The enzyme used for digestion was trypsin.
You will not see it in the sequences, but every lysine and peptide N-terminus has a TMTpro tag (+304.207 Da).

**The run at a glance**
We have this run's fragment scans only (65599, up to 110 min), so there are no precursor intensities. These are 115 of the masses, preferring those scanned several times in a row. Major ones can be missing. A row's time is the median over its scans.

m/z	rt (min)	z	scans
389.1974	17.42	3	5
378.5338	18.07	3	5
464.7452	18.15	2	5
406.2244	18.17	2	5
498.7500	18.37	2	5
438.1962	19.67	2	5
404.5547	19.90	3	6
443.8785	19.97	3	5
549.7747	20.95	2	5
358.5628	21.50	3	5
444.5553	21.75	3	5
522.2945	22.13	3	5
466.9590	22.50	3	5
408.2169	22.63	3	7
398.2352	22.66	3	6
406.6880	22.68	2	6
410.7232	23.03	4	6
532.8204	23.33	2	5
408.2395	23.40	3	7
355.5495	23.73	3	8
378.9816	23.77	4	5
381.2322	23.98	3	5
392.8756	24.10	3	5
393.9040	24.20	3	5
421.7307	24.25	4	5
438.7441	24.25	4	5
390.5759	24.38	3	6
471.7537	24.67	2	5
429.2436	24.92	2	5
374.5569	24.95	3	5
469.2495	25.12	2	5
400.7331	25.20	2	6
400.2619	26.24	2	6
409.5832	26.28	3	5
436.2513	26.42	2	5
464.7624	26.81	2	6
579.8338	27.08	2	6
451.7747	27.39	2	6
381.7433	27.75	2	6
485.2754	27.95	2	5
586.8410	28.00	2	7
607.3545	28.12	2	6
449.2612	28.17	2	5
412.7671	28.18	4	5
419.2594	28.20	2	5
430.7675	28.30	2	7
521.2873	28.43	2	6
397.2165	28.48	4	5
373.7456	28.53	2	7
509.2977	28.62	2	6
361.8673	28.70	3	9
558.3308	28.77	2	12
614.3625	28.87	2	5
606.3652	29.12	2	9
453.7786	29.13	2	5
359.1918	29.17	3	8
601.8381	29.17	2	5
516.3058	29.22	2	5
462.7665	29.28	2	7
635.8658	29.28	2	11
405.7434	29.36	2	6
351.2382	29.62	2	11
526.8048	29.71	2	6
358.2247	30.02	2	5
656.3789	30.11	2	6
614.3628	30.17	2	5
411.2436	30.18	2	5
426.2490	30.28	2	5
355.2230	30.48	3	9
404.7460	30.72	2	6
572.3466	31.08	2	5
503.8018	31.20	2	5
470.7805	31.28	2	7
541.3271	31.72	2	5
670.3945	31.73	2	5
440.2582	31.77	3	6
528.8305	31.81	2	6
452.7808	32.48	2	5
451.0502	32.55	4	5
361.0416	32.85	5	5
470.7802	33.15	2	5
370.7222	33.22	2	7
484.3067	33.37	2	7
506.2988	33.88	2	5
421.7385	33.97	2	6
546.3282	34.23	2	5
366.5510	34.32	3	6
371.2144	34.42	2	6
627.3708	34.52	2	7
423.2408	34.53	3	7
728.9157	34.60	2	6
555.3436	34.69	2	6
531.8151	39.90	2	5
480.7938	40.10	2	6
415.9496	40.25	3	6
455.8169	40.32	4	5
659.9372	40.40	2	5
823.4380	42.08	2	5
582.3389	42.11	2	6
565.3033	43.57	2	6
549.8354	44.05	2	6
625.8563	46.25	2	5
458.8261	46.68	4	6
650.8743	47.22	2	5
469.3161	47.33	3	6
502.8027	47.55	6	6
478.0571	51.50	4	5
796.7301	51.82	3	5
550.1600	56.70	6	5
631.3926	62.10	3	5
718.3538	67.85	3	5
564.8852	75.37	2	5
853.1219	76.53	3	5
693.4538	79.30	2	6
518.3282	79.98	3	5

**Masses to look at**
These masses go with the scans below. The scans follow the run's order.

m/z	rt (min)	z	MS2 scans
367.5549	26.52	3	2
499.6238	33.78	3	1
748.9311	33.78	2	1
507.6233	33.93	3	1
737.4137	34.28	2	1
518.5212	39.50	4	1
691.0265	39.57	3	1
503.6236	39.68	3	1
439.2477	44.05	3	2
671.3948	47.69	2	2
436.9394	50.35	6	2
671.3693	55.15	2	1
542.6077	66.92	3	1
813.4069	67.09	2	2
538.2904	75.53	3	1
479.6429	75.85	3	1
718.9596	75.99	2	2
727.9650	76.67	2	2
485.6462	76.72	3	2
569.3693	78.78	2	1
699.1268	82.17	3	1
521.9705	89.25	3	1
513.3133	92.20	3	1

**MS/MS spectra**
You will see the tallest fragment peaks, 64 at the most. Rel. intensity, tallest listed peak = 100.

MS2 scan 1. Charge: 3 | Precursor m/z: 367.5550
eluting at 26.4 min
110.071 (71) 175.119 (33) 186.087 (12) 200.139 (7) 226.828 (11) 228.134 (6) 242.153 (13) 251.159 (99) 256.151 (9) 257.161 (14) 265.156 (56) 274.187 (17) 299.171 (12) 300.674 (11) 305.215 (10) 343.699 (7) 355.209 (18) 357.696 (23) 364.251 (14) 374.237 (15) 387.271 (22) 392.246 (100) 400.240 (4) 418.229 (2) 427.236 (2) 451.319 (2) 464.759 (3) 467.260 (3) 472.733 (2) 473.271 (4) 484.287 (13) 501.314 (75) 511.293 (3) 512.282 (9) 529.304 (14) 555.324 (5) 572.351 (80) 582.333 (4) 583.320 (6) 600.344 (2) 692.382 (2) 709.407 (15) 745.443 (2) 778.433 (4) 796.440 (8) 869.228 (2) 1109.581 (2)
Annotation: 110.071 imm. H, 175.119 y1, 186.087 internal AN, 200.139 internal NI-CO, 228.134 internal NI, 251.159 y4^2, 256.151 b2-H2O^2, 257.161 y2-NH3, 265.156 b2^2, 274.187 y2, 299.171 internal ANI, 300.674 b3^2, 305.215 whole tag, 355.209 y6^2, 357.696 b4^2, 364.251 a1, 387.271 y3, 392.246 b1, 484.287 y4-NH3, 501.314 y4, 511.293 b2-H2O, 529.304 b2, 555.324 y5-NH3, 572.351 y5, 582.333 b3-H2O, 600.344 b3, 692.382 y6-NH3, 709.407 y6
Candidates, best first:
  SHANIVR [99%]

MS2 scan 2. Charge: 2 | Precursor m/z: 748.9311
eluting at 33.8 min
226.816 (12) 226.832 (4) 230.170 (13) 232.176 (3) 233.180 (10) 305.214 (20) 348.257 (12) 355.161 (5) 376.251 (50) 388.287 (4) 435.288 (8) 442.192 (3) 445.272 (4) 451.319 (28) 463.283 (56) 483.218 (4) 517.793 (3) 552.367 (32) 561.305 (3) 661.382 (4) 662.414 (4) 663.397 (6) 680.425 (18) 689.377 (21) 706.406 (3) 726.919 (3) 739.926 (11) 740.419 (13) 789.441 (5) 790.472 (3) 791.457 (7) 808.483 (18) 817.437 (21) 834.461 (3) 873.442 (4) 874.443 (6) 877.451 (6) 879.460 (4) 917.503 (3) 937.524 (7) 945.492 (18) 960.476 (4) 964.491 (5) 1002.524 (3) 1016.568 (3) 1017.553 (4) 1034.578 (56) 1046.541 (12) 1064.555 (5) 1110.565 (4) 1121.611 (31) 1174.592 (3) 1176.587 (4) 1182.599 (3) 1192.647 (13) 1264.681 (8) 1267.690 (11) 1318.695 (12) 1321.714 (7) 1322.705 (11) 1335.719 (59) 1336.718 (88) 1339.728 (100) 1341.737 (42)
Annotation: 305.214 whole tag, 348.257 a1, 355.161 internal PEQ, 376.251 b1, 435.288 a2, 442.192 internal SPEQ, 445.272 b2-H2O, 451.319 y1, 463.283 b2, 483.218 internal PEQQ, 517.793 y6^2, 552.367 y2, 561.305 y7^2, 661.382 a4, 662.414 y3-H2O, 663.397 y3-NH3, 680.425 y3, 689.377 b4, 739.926 p-H2O^2, 740.419 p-NH3^2, 789.441 a5, 790.472 y4-H2O, 791.457 y4-NH3, 808.483 y4, 817.437 b5, 917.503 a6, 937.524 y5, 945.492 b6, 1016.568 y6-H2O, 1017.553 y6-NH3, 1034.578 y6, 1046.541 b7, 1121.611 y7
Candidates, best first:
  ASPEQQTK [99%]

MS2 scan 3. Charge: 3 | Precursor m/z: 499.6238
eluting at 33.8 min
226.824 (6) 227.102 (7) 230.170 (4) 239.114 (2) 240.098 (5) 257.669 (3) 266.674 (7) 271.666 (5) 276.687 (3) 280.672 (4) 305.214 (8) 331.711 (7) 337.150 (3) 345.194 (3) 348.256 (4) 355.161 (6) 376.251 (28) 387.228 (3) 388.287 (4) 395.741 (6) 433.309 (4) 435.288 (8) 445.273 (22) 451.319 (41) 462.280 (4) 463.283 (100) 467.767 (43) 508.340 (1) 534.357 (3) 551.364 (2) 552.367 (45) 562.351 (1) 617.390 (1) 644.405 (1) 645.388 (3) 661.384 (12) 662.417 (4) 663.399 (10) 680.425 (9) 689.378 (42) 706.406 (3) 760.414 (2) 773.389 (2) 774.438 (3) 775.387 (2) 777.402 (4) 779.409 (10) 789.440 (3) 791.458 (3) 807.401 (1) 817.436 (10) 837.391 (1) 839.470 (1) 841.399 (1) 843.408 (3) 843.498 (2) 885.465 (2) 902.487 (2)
Same neutral mass as scan 2, at another charge and at about the same time. Shared peaks include scan 2's b1, b2, b4, b5, y1, y2 and y3.
Annotation: 227.102 internal PE, 276.687 y2^2, 305.214 whole tag, 331.711 y3-H2O^2, 337.150 internal PEQ-H2O, 348.256 a1, 355.161 internal PEQ, 376.251 b1, 395.741 y4-H2O^2, 433.309 y1-H2O, 435.288 a2, 445.273 b2-H2O, 451.319 y1, 463.283 b2, 534.357 y2-H2O, 552.367 y2, 661.384 a4, 662.417 y3-H2O, 663.399 y3-NH3, 680.425 y3, 689.378 b4, 789.440 a5, 791.458 y4-NH3, 817.436 b5
Candidates, best first:
  ASPEQQTK [99%]

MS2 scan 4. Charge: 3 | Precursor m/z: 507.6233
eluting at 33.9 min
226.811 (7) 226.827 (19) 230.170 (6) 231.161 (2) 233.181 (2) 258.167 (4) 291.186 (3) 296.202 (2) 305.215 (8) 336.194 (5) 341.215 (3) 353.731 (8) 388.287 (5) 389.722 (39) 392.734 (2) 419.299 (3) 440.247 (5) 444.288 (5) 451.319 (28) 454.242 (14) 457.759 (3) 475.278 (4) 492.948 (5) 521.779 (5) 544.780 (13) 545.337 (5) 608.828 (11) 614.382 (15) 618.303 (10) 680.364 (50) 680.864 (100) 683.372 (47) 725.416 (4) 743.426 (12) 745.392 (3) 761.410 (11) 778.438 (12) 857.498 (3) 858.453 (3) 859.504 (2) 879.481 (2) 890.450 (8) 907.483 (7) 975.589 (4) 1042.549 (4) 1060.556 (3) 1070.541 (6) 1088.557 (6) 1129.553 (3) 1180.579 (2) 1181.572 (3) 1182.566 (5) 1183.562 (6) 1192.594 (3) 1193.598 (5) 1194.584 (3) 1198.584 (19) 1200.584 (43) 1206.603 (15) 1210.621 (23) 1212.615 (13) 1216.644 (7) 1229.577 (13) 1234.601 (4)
Annotation: 231.161 b1^2, 305.215 whole tag, 389.722 b4^2, 451.319 y1, 454.242 b5^2, 545.337 b2-NH3, 614.382 y2, 725.416 y3-H2O, 743.426 y3, 761.410 b4-NH3, 778.438 b4, 858.453 y4, 879.481 a5, 890.450 b5-NH3, 907.483 b5, 1042.549 a6, 1060.556 y6, 1070.541 b6
Candidates, best first:
  RTTDEYK [85%]

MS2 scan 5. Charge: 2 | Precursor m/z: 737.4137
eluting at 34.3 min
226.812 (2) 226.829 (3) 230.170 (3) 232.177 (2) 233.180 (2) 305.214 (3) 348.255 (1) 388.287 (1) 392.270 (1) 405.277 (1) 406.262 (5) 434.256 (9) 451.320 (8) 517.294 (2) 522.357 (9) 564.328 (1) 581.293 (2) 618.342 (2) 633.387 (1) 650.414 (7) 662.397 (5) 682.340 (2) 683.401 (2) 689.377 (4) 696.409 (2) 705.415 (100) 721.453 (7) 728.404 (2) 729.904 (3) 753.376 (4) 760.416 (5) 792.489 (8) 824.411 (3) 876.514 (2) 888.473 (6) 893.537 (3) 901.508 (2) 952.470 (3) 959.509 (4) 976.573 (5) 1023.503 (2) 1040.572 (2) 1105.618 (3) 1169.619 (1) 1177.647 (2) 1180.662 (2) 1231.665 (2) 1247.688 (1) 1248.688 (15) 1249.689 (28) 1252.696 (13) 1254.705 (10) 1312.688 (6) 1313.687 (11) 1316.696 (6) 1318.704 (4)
Annotation: 305.214 whole tag, 406.262 a1, 434.256 b1, 451.320 y1, 517.294 b2-CH4SO, 522.357 y2, 581.293 b2, 618.342 b3-CH4SO, 633.387 y3-NH3, 650.414 y3, 682.340 b3, 689.377 b4-CH4SO, 705.415 p-CH4SO^2, 721.453 y4, 728.404 p-H2O^2, 753.376 b4, 760.416 b5-CH4SO, 792.489 y5, 824.411 b5, 876.514 y6-NH3, 888.473 b6-CH4SO, 893.537 y6, 952.470 b6, 959.509 b7-CH4SO, 976.573 y7-CH4SO, 1023.503 b7, 1040.572 y7
Candidates, best first:
  EM(ox)TAAQAK [99%]

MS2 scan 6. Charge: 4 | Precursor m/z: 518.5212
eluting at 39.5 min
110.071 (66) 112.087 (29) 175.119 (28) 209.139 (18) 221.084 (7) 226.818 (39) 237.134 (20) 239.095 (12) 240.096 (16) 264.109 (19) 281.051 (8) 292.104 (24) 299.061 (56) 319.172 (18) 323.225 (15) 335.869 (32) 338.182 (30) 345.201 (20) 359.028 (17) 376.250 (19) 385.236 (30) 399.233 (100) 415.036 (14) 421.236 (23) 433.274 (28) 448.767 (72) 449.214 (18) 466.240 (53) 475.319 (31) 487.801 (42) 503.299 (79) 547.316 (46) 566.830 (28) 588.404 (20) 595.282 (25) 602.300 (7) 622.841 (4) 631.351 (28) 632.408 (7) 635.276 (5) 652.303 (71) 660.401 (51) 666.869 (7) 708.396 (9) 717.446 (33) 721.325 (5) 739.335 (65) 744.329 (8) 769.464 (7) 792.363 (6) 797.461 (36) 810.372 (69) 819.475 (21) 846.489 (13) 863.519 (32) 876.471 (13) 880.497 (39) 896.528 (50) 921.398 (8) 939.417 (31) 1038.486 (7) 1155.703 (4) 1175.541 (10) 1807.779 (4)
Annotation: 110.071 imm. H, 112.087 imm. R-NH3, 175.119 y1, 209.139 internal HV-CO, 237.134 internal HV, 338.182 y2, 345.201 b6^3, 399.233 b4^2, 421.236 b8^3, 433.274 b1, 448.767 b5^2, 449.214 y3-NH3, 466.240 y3, 547.316 b2, 566.830 b7^2, 595.282 y4, 622.841 b8-NH3^2, 631.351 b8^2, 632.408 a3, 635.276 y5-NH3, 652.303 y5, 660.401 b3, 666.869 b9^2, 721.325 y6-H2O, 739.335 y6, 769.464 a4, 792.363 y7-H2O, 797.461 b4, 810.372 y7, 896.528 b5, 921.398 y8-H2O, 939.417 y8, 1038.486 y9, 1175.541 y10
Candidates, best first:
  QNLHVHVEASGEQYR [99%]

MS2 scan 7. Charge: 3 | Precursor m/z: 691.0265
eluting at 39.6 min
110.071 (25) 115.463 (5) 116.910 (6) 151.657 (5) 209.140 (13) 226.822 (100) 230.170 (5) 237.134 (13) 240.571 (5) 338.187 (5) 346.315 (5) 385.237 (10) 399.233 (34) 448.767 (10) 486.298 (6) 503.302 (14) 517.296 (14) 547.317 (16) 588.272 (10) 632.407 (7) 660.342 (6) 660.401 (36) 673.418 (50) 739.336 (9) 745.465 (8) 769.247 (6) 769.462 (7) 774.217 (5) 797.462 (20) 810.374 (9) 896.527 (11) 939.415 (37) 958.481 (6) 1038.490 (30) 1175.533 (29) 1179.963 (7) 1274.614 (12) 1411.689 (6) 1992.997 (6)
Same neutral mass as scan 6, at another charge and at about the same time. The peaks in common include scan 6's b4^2, b5, b5^2, y6, y7, y8, y9 and y10.
Annotation: 110.071 imm. H, 209.140 internal HV-CO, 237.134 internal HV, 399.233 b4^2, 448.767 b5^2, 517.296 b6^2, 547.317 b2, 588.272 y10^2, 632.407 a3, 660.401 b3, 739.336 y6, 769.462 a4, 797.462 b4, 810.374 y7, 896.527 b5, 939.415 y8, 1038.490 y9, 1175.533 y10, 1274.614 y11
Candidates, best first:
  QNLHVHVEASGEQYR [99%]

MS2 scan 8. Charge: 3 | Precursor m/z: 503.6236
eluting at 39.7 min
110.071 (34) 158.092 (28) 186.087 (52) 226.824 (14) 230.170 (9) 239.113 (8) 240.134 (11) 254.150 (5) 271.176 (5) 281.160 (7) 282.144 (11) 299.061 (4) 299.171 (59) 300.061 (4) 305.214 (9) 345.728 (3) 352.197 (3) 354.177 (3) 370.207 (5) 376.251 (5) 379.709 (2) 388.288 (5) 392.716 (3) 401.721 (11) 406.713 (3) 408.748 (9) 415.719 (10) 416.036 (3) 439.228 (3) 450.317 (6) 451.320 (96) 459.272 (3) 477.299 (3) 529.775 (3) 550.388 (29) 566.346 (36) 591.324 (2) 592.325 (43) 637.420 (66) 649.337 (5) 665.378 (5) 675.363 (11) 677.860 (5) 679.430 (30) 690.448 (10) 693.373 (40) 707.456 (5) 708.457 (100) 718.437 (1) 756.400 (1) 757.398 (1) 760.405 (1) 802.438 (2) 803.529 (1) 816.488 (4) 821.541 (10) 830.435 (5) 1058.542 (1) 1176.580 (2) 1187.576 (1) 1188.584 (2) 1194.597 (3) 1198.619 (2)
Annotation: 110.071 imm. H, 305.214 whole tag, 352.197 internal THL, 376.251 b1, 406.713 b5-H2O^2, 408.748 y4^2, 415.719 b5^2, 451.320 y1, 459.272 y5^2, 477.299 b2, 529.775 b7^2, 566.346 y2, 592.325 b3, 665.378 a4, 675.363 b4-H2O, 679.430 y3, 693.373 b4, 802.438 a5, 816.488 y4, 830.435 b5, 1058.542 b7
Candidates, best first:
  ATDTHLDK [99%]

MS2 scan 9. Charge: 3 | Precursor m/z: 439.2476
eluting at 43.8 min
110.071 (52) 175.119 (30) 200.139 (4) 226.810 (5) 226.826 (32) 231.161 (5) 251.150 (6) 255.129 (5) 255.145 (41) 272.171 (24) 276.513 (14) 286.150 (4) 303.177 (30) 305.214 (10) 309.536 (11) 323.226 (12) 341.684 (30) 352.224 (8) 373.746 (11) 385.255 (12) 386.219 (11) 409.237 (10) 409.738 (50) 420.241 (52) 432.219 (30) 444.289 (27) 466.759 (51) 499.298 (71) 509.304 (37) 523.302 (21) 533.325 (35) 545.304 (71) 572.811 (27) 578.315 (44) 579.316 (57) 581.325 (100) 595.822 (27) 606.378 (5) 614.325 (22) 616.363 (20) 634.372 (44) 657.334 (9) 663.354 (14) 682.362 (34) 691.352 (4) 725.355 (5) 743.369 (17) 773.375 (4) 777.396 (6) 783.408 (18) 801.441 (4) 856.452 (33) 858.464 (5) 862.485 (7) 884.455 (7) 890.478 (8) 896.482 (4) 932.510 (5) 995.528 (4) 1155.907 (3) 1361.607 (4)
Annotation: 110.071 imm. H, 175.119 y1, 286.150 y2-NH3, 303.177 y2, 305.214 whole tag, 341.684 y5^2, 386.219 b4^2, 420.241 b1, 432.219 y3, 533.325 b2, 545.304 y4, 606.378 a3, 616.363 b3-H2O, 634.372 b3, 682.362 y5, 783.408 y6
Candidates, best first:
  DLTHLEQR [99%]
Likely co-fragmented peptide: RLEDNLPR (3+), giving 272.171 y2, 385.255 y3, 499.298 y4, 614.325 y5, 743.369 y6, 856.452 y7, 932.510 b5

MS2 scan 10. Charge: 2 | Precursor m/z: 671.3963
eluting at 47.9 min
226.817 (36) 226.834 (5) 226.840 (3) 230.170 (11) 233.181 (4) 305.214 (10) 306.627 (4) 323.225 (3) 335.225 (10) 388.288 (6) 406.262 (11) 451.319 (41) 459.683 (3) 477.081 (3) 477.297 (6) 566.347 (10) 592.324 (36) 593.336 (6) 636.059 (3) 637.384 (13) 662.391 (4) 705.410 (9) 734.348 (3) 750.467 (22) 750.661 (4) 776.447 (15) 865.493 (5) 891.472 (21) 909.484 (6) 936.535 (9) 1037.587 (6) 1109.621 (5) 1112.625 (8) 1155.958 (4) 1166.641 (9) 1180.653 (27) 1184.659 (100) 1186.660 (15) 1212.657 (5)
Annotation: 305.214 whole tag, 406.262 b1, 451.319 y1, 477.297 b2, 566.347 y2, 592.324 b3, 637.384 y3, 662.391 p-H2O^2, 705.410 b4, 750.467 y4, 776.447 b5, 865.493 y5, 891.472 b6, 936.535 y6
Candidates, best first:
  TADLADK [99%]

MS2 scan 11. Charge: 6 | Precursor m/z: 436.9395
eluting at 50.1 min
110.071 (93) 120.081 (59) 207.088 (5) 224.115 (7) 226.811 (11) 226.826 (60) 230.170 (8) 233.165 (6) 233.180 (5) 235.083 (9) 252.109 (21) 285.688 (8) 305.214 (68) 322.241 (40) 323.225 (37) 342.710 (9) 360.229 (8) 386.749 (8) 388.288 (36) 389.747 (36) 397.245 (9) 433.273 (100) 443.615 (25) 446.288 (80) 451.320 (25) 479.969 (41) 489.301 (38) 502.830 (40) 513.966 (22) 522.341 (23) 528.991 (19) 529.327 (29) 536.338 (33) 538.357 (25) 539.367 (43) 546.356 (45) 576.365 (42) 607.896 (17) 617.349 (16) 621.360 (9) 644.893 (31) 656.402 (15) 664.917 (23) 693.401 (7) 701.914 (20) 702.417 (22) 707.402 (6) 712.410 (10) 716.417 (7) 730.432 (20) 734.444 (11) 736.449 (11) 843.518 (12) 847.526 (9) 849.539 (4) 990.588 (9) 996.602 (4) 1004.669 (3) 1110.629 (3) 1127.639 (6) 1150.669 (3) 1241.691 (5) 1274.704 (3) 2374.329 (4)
Annotation: 110.071 imm. H, 120.081 imm. F, 224.115 internal HN-CO, 252.109 internal HN, 305.214 whole tag, 389.747 y4^2, 433.273 b1, 443.615 b6^3, 446.288 y5^2, 489.301 b7^3, 502.830 y6^2, 513.966 y10^3, 529.327 b2-NH3, 539.367 b4^2, 546.356 b2, 576.365 y7^2, 607.896 b5^2, 644.893 y8^2, 656.402 b6-NH3^2, 664.917 b6^2, 693.401 y9-NH3^2, 701.914 y9^2, 702.417 y9^2+i, 996.602 b12-H2O^2
Candidates, best first:
  QLVKHNHFLLNGKR [98%]

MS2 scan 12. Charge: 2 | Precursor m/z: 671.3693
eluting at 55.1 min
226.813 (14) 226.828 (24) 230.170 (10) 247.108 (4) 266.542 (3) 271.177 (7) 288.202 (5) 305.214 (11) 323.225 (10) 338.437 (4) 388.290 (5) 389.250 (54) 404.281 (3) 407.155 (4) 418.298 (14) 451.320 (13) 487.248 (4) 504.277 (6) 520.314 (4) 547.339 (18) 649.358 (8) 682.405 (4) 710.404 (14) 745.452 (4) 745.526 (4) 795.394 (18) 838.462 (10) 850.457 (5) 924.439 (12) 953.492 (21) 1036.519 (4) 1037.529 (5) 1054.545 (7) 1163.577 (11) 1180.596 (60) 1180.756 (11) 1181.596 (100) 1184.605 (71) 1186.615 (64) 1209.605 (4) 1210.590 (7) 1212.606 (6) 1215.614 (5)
Annotation: 271.177 y2-NH3, 288.202 y2, 305.214 whole tag, 389.250 y3, 407.155 internal YQD, 418.298 b1, 487.248 y4-NH3, 504.277 y4, 547.339 b2, 682.405 a3, 710.404 b3, 795.394 y6, 838.462 b4, 924.439 y7, 953.492 b5, 1036.519 b6-H2O, 1037.529 b6-H2O+i, 1054.545 b6
Candidates, best first:
  LEYQDTLR [99%]

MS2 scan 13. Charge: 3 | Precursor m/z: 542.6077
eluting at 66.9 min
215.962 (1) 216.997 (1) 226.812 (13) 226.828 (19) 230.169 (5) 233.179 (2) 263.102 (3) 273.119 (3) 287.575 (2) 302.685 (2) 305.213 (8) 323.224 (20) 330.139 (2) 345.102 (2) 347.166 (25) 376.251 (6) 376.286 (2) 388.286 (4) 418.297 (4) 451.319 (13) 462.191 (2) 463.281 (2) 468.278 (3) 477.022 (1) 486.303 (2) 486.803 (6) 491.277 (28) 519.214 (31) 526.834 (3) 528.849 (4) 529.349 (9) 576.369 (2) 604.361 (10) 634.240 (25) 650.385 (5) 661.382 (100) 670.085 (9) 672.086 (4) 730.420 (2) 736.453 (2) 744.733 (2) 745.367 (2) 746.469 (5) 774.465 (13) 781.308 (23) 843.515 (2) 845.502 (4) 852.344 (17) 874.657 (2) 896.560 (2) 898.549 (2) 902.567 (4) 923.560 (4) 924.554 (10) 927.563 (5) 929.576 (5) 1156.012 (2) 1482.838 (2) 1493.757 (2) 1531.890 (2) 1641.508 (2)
Annotation: 263.102 internal FD, 273.119 y2-NH3, 305.213 whole tag, 330.139 y3-NH3, 345.102 internal DGDG, 347.166 y3, 376.251 b1, 462.191 y4, 463.281 a2, 491.277 b2, 519.214 y5, 576.369 a3, 604.361 b3, 634.240 y6, 661.382 b4, 746.469 a5, 774.465 b5, 781.308 y7, 845.502 b6, 852.344 y8
Candidates, best first:
  ADLGIAFDGDGDR [99%]

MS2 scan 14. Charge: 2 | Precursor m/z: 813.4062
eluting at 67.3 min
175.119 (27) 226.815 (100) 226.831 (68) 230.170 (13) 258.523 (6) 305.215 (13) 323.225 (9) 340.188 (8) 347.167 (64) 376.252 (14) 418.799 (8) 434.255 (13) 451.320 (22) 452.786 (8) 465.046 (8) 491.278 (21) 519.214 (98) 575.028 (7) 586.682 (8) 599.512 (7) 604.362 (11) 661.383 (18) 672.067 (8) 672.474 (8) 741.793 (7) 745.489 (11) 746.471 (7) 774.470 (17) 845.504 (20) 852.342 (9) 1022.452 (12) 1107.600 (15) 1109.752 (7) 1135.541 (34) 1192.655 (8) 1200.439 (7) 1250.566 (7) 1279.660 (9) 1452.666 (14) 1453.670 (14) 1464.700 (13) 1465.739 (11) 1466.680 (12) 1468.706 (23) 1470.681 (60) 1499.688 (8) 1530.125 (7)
The same neutral mass as scan 13, at another charge and at about the same time. Recurring here: scan 13's b2, b3, b4, b5, b6, y3, y5 and y8.
Annotation: 175.119 y1, 305.215 whole tag, 347.167 y3, 376.252 b1, 491.278 b2, 519.214 y5, 604.362 b3, 661.383 b4, 746.471 a5, 774.470 b5, 845.504 b6, 852.342 y8, 1022.452 y10, 1107.600 b8, 1135.541 y11, 1250.566 y12
Candidates, best first:
  ADLGIAFDGDGDR [99%]

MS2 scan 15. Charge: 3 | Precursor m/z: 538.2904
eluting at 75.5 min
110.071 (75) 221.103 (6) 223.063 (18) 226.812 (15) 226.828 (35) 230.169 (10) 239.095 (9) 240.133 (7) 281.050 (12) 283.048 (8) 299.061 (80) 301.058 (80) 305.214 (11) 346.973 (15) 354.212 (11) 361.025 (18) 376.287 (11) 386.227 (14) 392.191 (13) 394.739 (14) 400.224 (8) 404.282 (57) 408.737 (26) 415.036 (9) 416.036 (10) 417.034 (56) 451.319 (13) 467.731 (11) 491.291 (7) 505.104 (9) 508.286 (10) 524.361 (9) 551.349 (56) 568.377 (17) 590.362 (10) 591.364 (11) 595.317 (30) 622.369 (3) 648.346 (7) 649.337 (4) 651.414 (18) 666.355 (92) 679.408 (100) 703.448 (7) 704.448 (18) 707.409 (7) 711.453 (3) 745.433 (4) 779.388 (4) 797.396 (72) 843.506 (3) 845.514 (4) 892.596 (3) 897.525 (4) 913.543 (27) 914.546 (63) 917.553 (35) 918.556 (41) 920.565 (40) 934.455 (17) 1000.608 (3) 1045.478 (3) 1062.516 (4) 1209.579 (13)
Annotation: 110.071 imm. H, 305.214 whole tag, 376.287 a1, 392.191 y3-NH3, 400.224 b4-NH3^2, 404.282 b1, 408.737 b4^2, 467.731 y8^2, 508.286 y4, 551.349 b2, 595.317 y5, 648.346 y6-H2O, 651.414 a3, 666.355 y6, 679.408 b3, 779.388 y7-H2O, 797.396 y7, 934.455 y8, 1045.478 y9-NH3, 1062.516 y9, 1209.579 y10
Candidates, best first:
  VFQHMASVFSR [99%]

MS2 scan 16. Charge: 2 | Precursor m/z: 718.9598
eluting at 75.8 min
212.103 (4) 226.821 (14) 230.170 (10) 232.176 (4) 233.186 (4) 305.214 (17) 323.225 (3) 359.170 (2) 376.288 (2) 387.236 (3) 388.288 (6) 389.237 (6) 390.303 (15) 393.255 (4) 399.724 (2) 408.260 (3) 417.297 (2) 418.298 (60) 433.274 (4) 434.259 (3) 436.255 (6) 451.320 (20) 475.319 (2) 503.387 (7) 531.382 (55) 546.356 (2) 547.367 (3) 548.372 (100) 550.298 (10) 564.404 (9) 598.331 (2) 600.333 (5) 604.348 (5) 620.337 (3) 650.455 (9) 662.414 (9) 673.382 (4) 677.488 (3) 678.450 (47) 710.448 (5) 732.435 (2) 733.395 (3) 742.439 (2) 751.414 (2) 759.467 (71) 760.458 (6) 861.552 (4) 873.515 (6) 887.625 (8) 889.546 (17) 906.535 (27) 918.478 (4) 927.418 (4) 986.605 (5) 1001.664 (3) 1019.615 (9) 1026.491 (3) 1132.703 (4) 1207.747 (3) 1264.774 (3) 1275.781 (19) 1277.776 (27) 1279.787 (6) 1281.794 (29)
Annotation: 212.103 internal PN, 305.214 whole tag, 359.170 internal FPN, 390.303 a1, 418.298 b1, 451.320 y1, 503.387 a2, 531.382 b2, 548.372 y2, 650.455 a3, 662.414 y3, 678.450 b3, 710.448 p-NH3^2, 742.439 y4-NH3, 759.467 y4, 861.552 a5, 889.546 b5, 906.535 y5, 986.605 b6, 1019.615 y6
Candidates, best first:
  LIFPNPK [99%]

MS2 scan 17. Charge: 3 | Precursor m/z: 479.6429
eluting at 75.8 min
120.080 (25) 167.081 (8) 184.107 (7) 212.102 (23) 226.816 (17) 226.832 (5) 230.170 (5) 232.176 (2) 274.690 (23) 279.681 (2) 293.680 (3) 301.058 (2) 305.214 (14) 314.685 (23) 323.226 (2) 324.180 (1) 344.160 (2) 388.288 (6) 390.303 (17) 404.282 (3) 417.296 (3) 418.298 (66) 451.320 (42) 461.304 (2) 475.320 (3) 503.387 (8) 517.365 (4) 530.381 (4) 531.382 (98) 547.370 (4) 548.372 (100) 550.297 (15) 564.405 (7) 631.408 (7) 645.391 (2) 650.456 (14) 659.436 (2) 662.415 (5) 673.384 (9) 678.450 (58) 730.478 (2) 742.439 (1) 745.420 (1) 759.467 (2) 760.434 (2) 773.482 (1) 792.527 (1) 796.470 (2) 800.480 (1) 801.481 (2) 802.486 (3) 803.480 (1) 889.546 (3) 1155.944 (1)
The same neutral mass as scan 16, in a different charge state and at about the same time. The peaks in common include that scan's b1, b2, b3, b5, y1, y2, y3 and y4.
Annotation: 120.080 imm. F, 184.107 internal PN-CO, 212.102 internal PN, 274.690 y2^2, 305.214 whole tag, 390.303 a1, 418.298 b1, 451.320 y1, 503.387 a2, 531.382 b2, 548.372 y2, 645.391 y3-NH3, 650.456 a3, 662.415 y3, 678.450 b3, 742.439 y4-NH3, 759.467 y4, 889.546 b5
Candidates, best first:
  LIFPNPK [98%]

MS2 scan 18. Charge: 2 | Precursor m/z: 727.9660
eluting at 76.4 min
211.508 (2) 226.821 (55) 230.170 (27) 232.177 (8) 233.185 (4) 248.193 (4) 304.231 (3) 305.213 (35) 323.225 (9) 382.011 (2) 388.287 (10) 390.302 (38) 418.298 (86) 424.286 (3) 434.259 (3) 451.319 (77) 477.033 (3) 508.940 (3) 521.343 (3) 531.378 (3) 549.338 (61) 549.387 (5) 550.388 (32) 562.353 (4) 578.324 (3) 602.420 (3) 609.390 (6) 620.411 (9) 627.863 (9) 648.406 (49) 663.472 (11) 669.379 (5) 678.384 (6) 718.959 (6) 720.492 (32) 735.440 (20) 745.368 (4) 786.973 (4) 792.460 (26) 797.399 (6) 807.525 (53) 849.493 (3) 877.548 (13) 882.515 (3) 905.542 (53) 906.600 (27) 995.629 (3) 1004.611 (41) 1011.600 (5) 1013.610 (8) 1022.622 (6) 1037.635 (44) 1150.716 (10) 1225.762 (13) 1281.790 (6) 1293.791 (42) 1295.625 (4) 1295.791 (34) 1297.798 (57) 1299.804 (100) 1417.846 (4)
Annotation: 305.213 whole tag, 390.302 a1, 418.298 b1, 451.319 y1, 521.343 a2, 549.338 b2, 550.388 y2, 620.411 a3, 648.406 b3, 663.472 y3, 718.959 p-H2O^2, 720.492 y4, 735.440 b4, 792.460 b5, 807.525 y5, 877.548 a6, 905.542 b6, 906.600 y6, 1004.611 b7, 1037.635 y7
Candidates, best first:
  IMVSGLVK [99%]

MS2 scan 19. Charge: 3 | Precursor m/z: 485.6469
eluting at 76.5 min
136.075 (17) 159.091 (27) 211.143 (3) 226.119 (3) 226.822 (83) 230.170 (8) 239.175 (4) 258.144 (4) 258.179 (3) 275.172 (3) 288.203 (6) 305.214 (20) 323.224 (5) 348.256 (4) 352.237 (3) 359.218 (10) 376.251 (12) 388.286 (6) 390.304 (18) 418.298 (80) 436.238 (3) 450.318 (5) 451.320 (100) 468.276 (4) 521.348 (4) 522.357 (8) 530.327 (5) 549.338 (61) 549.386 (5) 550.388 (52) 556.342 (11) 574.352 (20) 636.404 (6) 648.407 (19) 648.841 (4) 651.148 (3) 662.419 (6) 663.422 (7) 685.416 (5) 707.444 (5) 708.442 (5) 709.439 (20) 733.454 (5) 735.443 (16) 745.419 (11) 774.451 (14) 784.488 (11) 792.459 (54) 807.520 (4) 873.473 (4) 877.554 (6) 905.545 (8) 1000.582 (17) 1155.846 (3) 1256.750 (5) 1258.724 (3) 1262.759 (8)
The same neutral mass as scan 18, in a different charge state and at about the same time. The peaks in common include scan 18's b2, b3, b4, b5, b6, y1, y2 and y5.
Annotation: 258.144 internal SGL, 305.214 whole tag, 352.237 y4-NH3^2, 390.304 a1, 418.298 b1, 451.320 y1, 521.348 a2, 549.338 b2, 550.388 y2, 648.407 b3, 707.444 a4, 735.443 b4, 774.451 b5-H2O, 792.459 b5, 807.520 y5, 877.554 a6, 905.545 b6
Candidates, best first:
  IMVSGLVK [99%]

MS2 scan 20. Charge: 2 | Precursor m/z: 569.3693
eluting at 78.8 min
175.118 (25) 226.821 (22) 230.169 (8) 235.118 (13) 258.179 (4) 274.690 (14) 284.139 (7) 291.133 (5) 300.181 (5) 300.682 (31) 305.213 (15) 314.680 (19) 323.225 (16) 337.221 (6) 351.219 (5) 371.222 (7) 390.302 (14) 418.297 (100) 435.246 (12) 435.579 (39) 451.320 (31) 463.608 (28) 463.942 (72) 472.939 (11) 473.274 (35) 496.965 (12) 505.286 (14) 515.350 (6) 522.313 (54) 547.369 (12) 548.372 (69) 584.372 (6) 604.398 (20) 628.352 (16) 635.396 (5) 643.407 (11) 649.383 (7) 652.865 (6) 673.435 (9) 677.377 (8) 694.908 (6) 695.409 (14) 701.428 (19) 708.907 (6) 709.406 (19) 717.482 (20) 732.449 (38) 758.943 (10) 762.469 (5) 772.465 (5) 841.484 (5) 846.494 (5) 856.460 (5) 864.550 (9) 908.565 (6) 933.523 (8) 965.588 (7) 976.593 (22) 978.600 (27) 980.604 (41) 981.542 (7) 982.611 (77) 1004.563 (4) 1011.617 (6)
Annotation: 175.118 y1, 305.213 whole tag, 604.398 b3, 717.482 b4, 864.550 b5
Candidates, best first:
  SVLIFVR [90%]

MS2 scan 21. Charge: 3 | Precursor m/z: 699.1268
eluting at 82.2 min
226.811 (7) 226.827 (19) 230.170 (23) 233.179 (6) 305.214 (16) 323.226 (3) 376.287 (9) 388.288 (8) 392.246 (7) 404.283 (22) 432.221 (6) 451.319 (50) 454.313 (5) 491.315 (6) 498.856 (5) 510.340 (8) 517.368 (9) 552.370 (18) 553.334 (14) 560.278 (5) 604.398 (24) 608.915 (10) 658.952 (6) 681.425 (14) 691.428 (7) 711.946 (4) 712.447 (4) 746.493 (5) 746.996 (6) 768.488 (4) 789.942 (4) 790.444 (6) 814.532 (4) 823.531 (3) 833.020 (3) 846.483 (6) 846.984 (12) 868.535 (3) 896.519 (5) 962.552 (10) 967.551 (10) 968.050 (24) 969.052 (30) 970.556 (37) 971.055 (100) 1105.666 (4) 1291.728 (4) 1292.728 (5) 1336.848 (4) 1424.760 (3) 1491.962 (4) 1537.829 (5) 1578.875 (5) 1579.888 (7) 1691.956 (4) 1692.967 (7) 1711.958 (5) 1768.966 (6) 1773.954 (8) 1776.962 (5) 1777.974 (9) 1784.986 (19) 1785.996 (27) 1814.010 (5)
Annotation: 305.214 whole tag, 392.246 b1, 451.319 y1, 491.315 b2, 498.856 y3^2, 604.398 b3, 746.493 y8^2, 746.996 y8^2+i, 814.532 b5, 1491.962 y8
Candidates, best first:
  SVLPIVADIKK [75%]
Likely co-fragmented peptide: VLSSIADKLQAGER (3+), giving 432.221 y4, 517.368 b2, 560.278 y5, 691.428 b4, 1105.666 y7, 1291.728 y9, 1578.875 y12, 1691.956 y13

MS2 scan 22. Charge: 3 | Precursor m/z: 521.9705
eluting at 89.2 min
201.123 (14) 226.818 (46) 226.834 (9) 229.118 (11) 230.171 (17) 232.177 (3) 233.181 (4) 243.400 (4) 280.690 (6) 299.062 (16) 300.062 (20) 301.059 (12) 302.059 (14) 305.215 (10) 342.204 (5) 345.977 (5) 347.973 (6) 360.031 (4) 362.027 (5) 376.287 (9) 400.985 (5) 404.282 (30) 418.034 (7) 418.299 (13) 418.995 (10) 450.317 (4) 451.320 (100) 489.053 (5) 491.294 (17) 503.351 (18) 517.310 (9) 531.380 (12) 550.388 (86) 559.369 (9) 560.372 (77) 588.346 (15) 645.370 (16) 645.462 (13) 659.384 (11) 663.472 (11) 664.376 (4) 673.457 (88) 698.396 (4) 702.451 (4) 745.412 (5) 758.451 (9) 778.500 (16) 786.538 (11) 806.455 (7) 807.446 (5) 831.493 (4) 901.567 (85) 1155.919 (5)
Annotation: 305.215 whole tag, 491.294 b1, 517.310 y4, 588.346 b2, 645.370 b3, 659.384 y6, 758.451 b4, 806.455 y7
Candidates, best first:
  WPGLFAALQTR [85%]

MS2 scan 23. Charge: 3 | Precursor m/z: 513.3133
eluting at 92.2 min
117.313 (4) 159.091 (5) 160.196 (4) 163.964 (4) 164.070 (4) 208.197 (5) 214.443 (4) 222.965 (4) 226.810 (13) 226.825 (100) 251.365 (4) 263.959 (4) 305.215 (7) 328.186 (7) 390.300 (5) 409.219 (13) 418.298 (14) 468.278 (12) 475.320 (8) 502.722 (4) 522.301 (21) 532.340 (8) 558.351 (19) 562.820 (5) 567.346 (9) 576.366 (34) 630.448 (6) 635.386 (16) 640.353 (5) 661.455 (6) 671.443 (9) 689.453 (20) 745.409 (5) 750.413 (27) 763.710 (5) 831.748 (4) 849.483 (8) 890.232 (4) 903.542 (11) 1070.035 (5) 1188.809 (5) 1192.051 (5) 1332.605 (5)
Annotation: 305.215 whole tag, 328.186 internal IVD, 390.300 a1, 409.219 y3, 418.298 b1, 475.320 b2, 522.301 y4, 558.351 b3-H2O, 576.366 b3, 635.386 y5, 661.455 a4, 671.443 b4-H2O, 689.453 b4, 750.413 y6, 849.483 y7, 903.542 b6
Candidates, best first:
  IGTIVDLIAYR [99%]

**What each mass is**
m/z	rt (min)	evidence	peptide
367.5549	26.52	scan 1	SHANIVR
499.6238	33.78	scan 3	ASPEQQTK
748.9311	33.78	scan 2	ASPEQQTK
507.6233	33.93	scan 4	RTTDEYK
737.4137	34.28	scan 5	EM(ox)TAAQAK
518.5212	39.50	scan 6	QNLHVHVEASGEQYR
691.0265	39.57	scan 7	QNLHVHVEASGEQYR
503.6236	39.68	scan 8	ATDTHLDK
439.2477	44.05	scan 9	DLTHLEQR
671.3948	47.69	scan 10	TADLADK
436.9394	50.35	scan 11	QLVKHNHFLLNGKR
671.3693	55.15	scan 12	LEYQDTLR
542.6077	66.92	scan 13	ADLGIAFDGDGDR
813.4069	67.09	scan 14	ADLGIAFDGDGDR
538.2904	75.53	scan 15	VFQHMASVFSR
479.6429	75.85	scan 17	LIFPNPK
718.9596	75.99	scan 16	LIFPNPK
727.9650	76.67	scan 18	IMVSGLVK
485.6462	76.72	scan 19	IMVSGLVK
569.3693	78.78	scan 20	SVLIFVR
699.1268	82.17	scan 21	SVLPIVADIKK (uncertain)
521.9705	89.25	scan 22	WPGLFAALQTR
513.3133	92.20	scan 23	IGTIVDLIAYR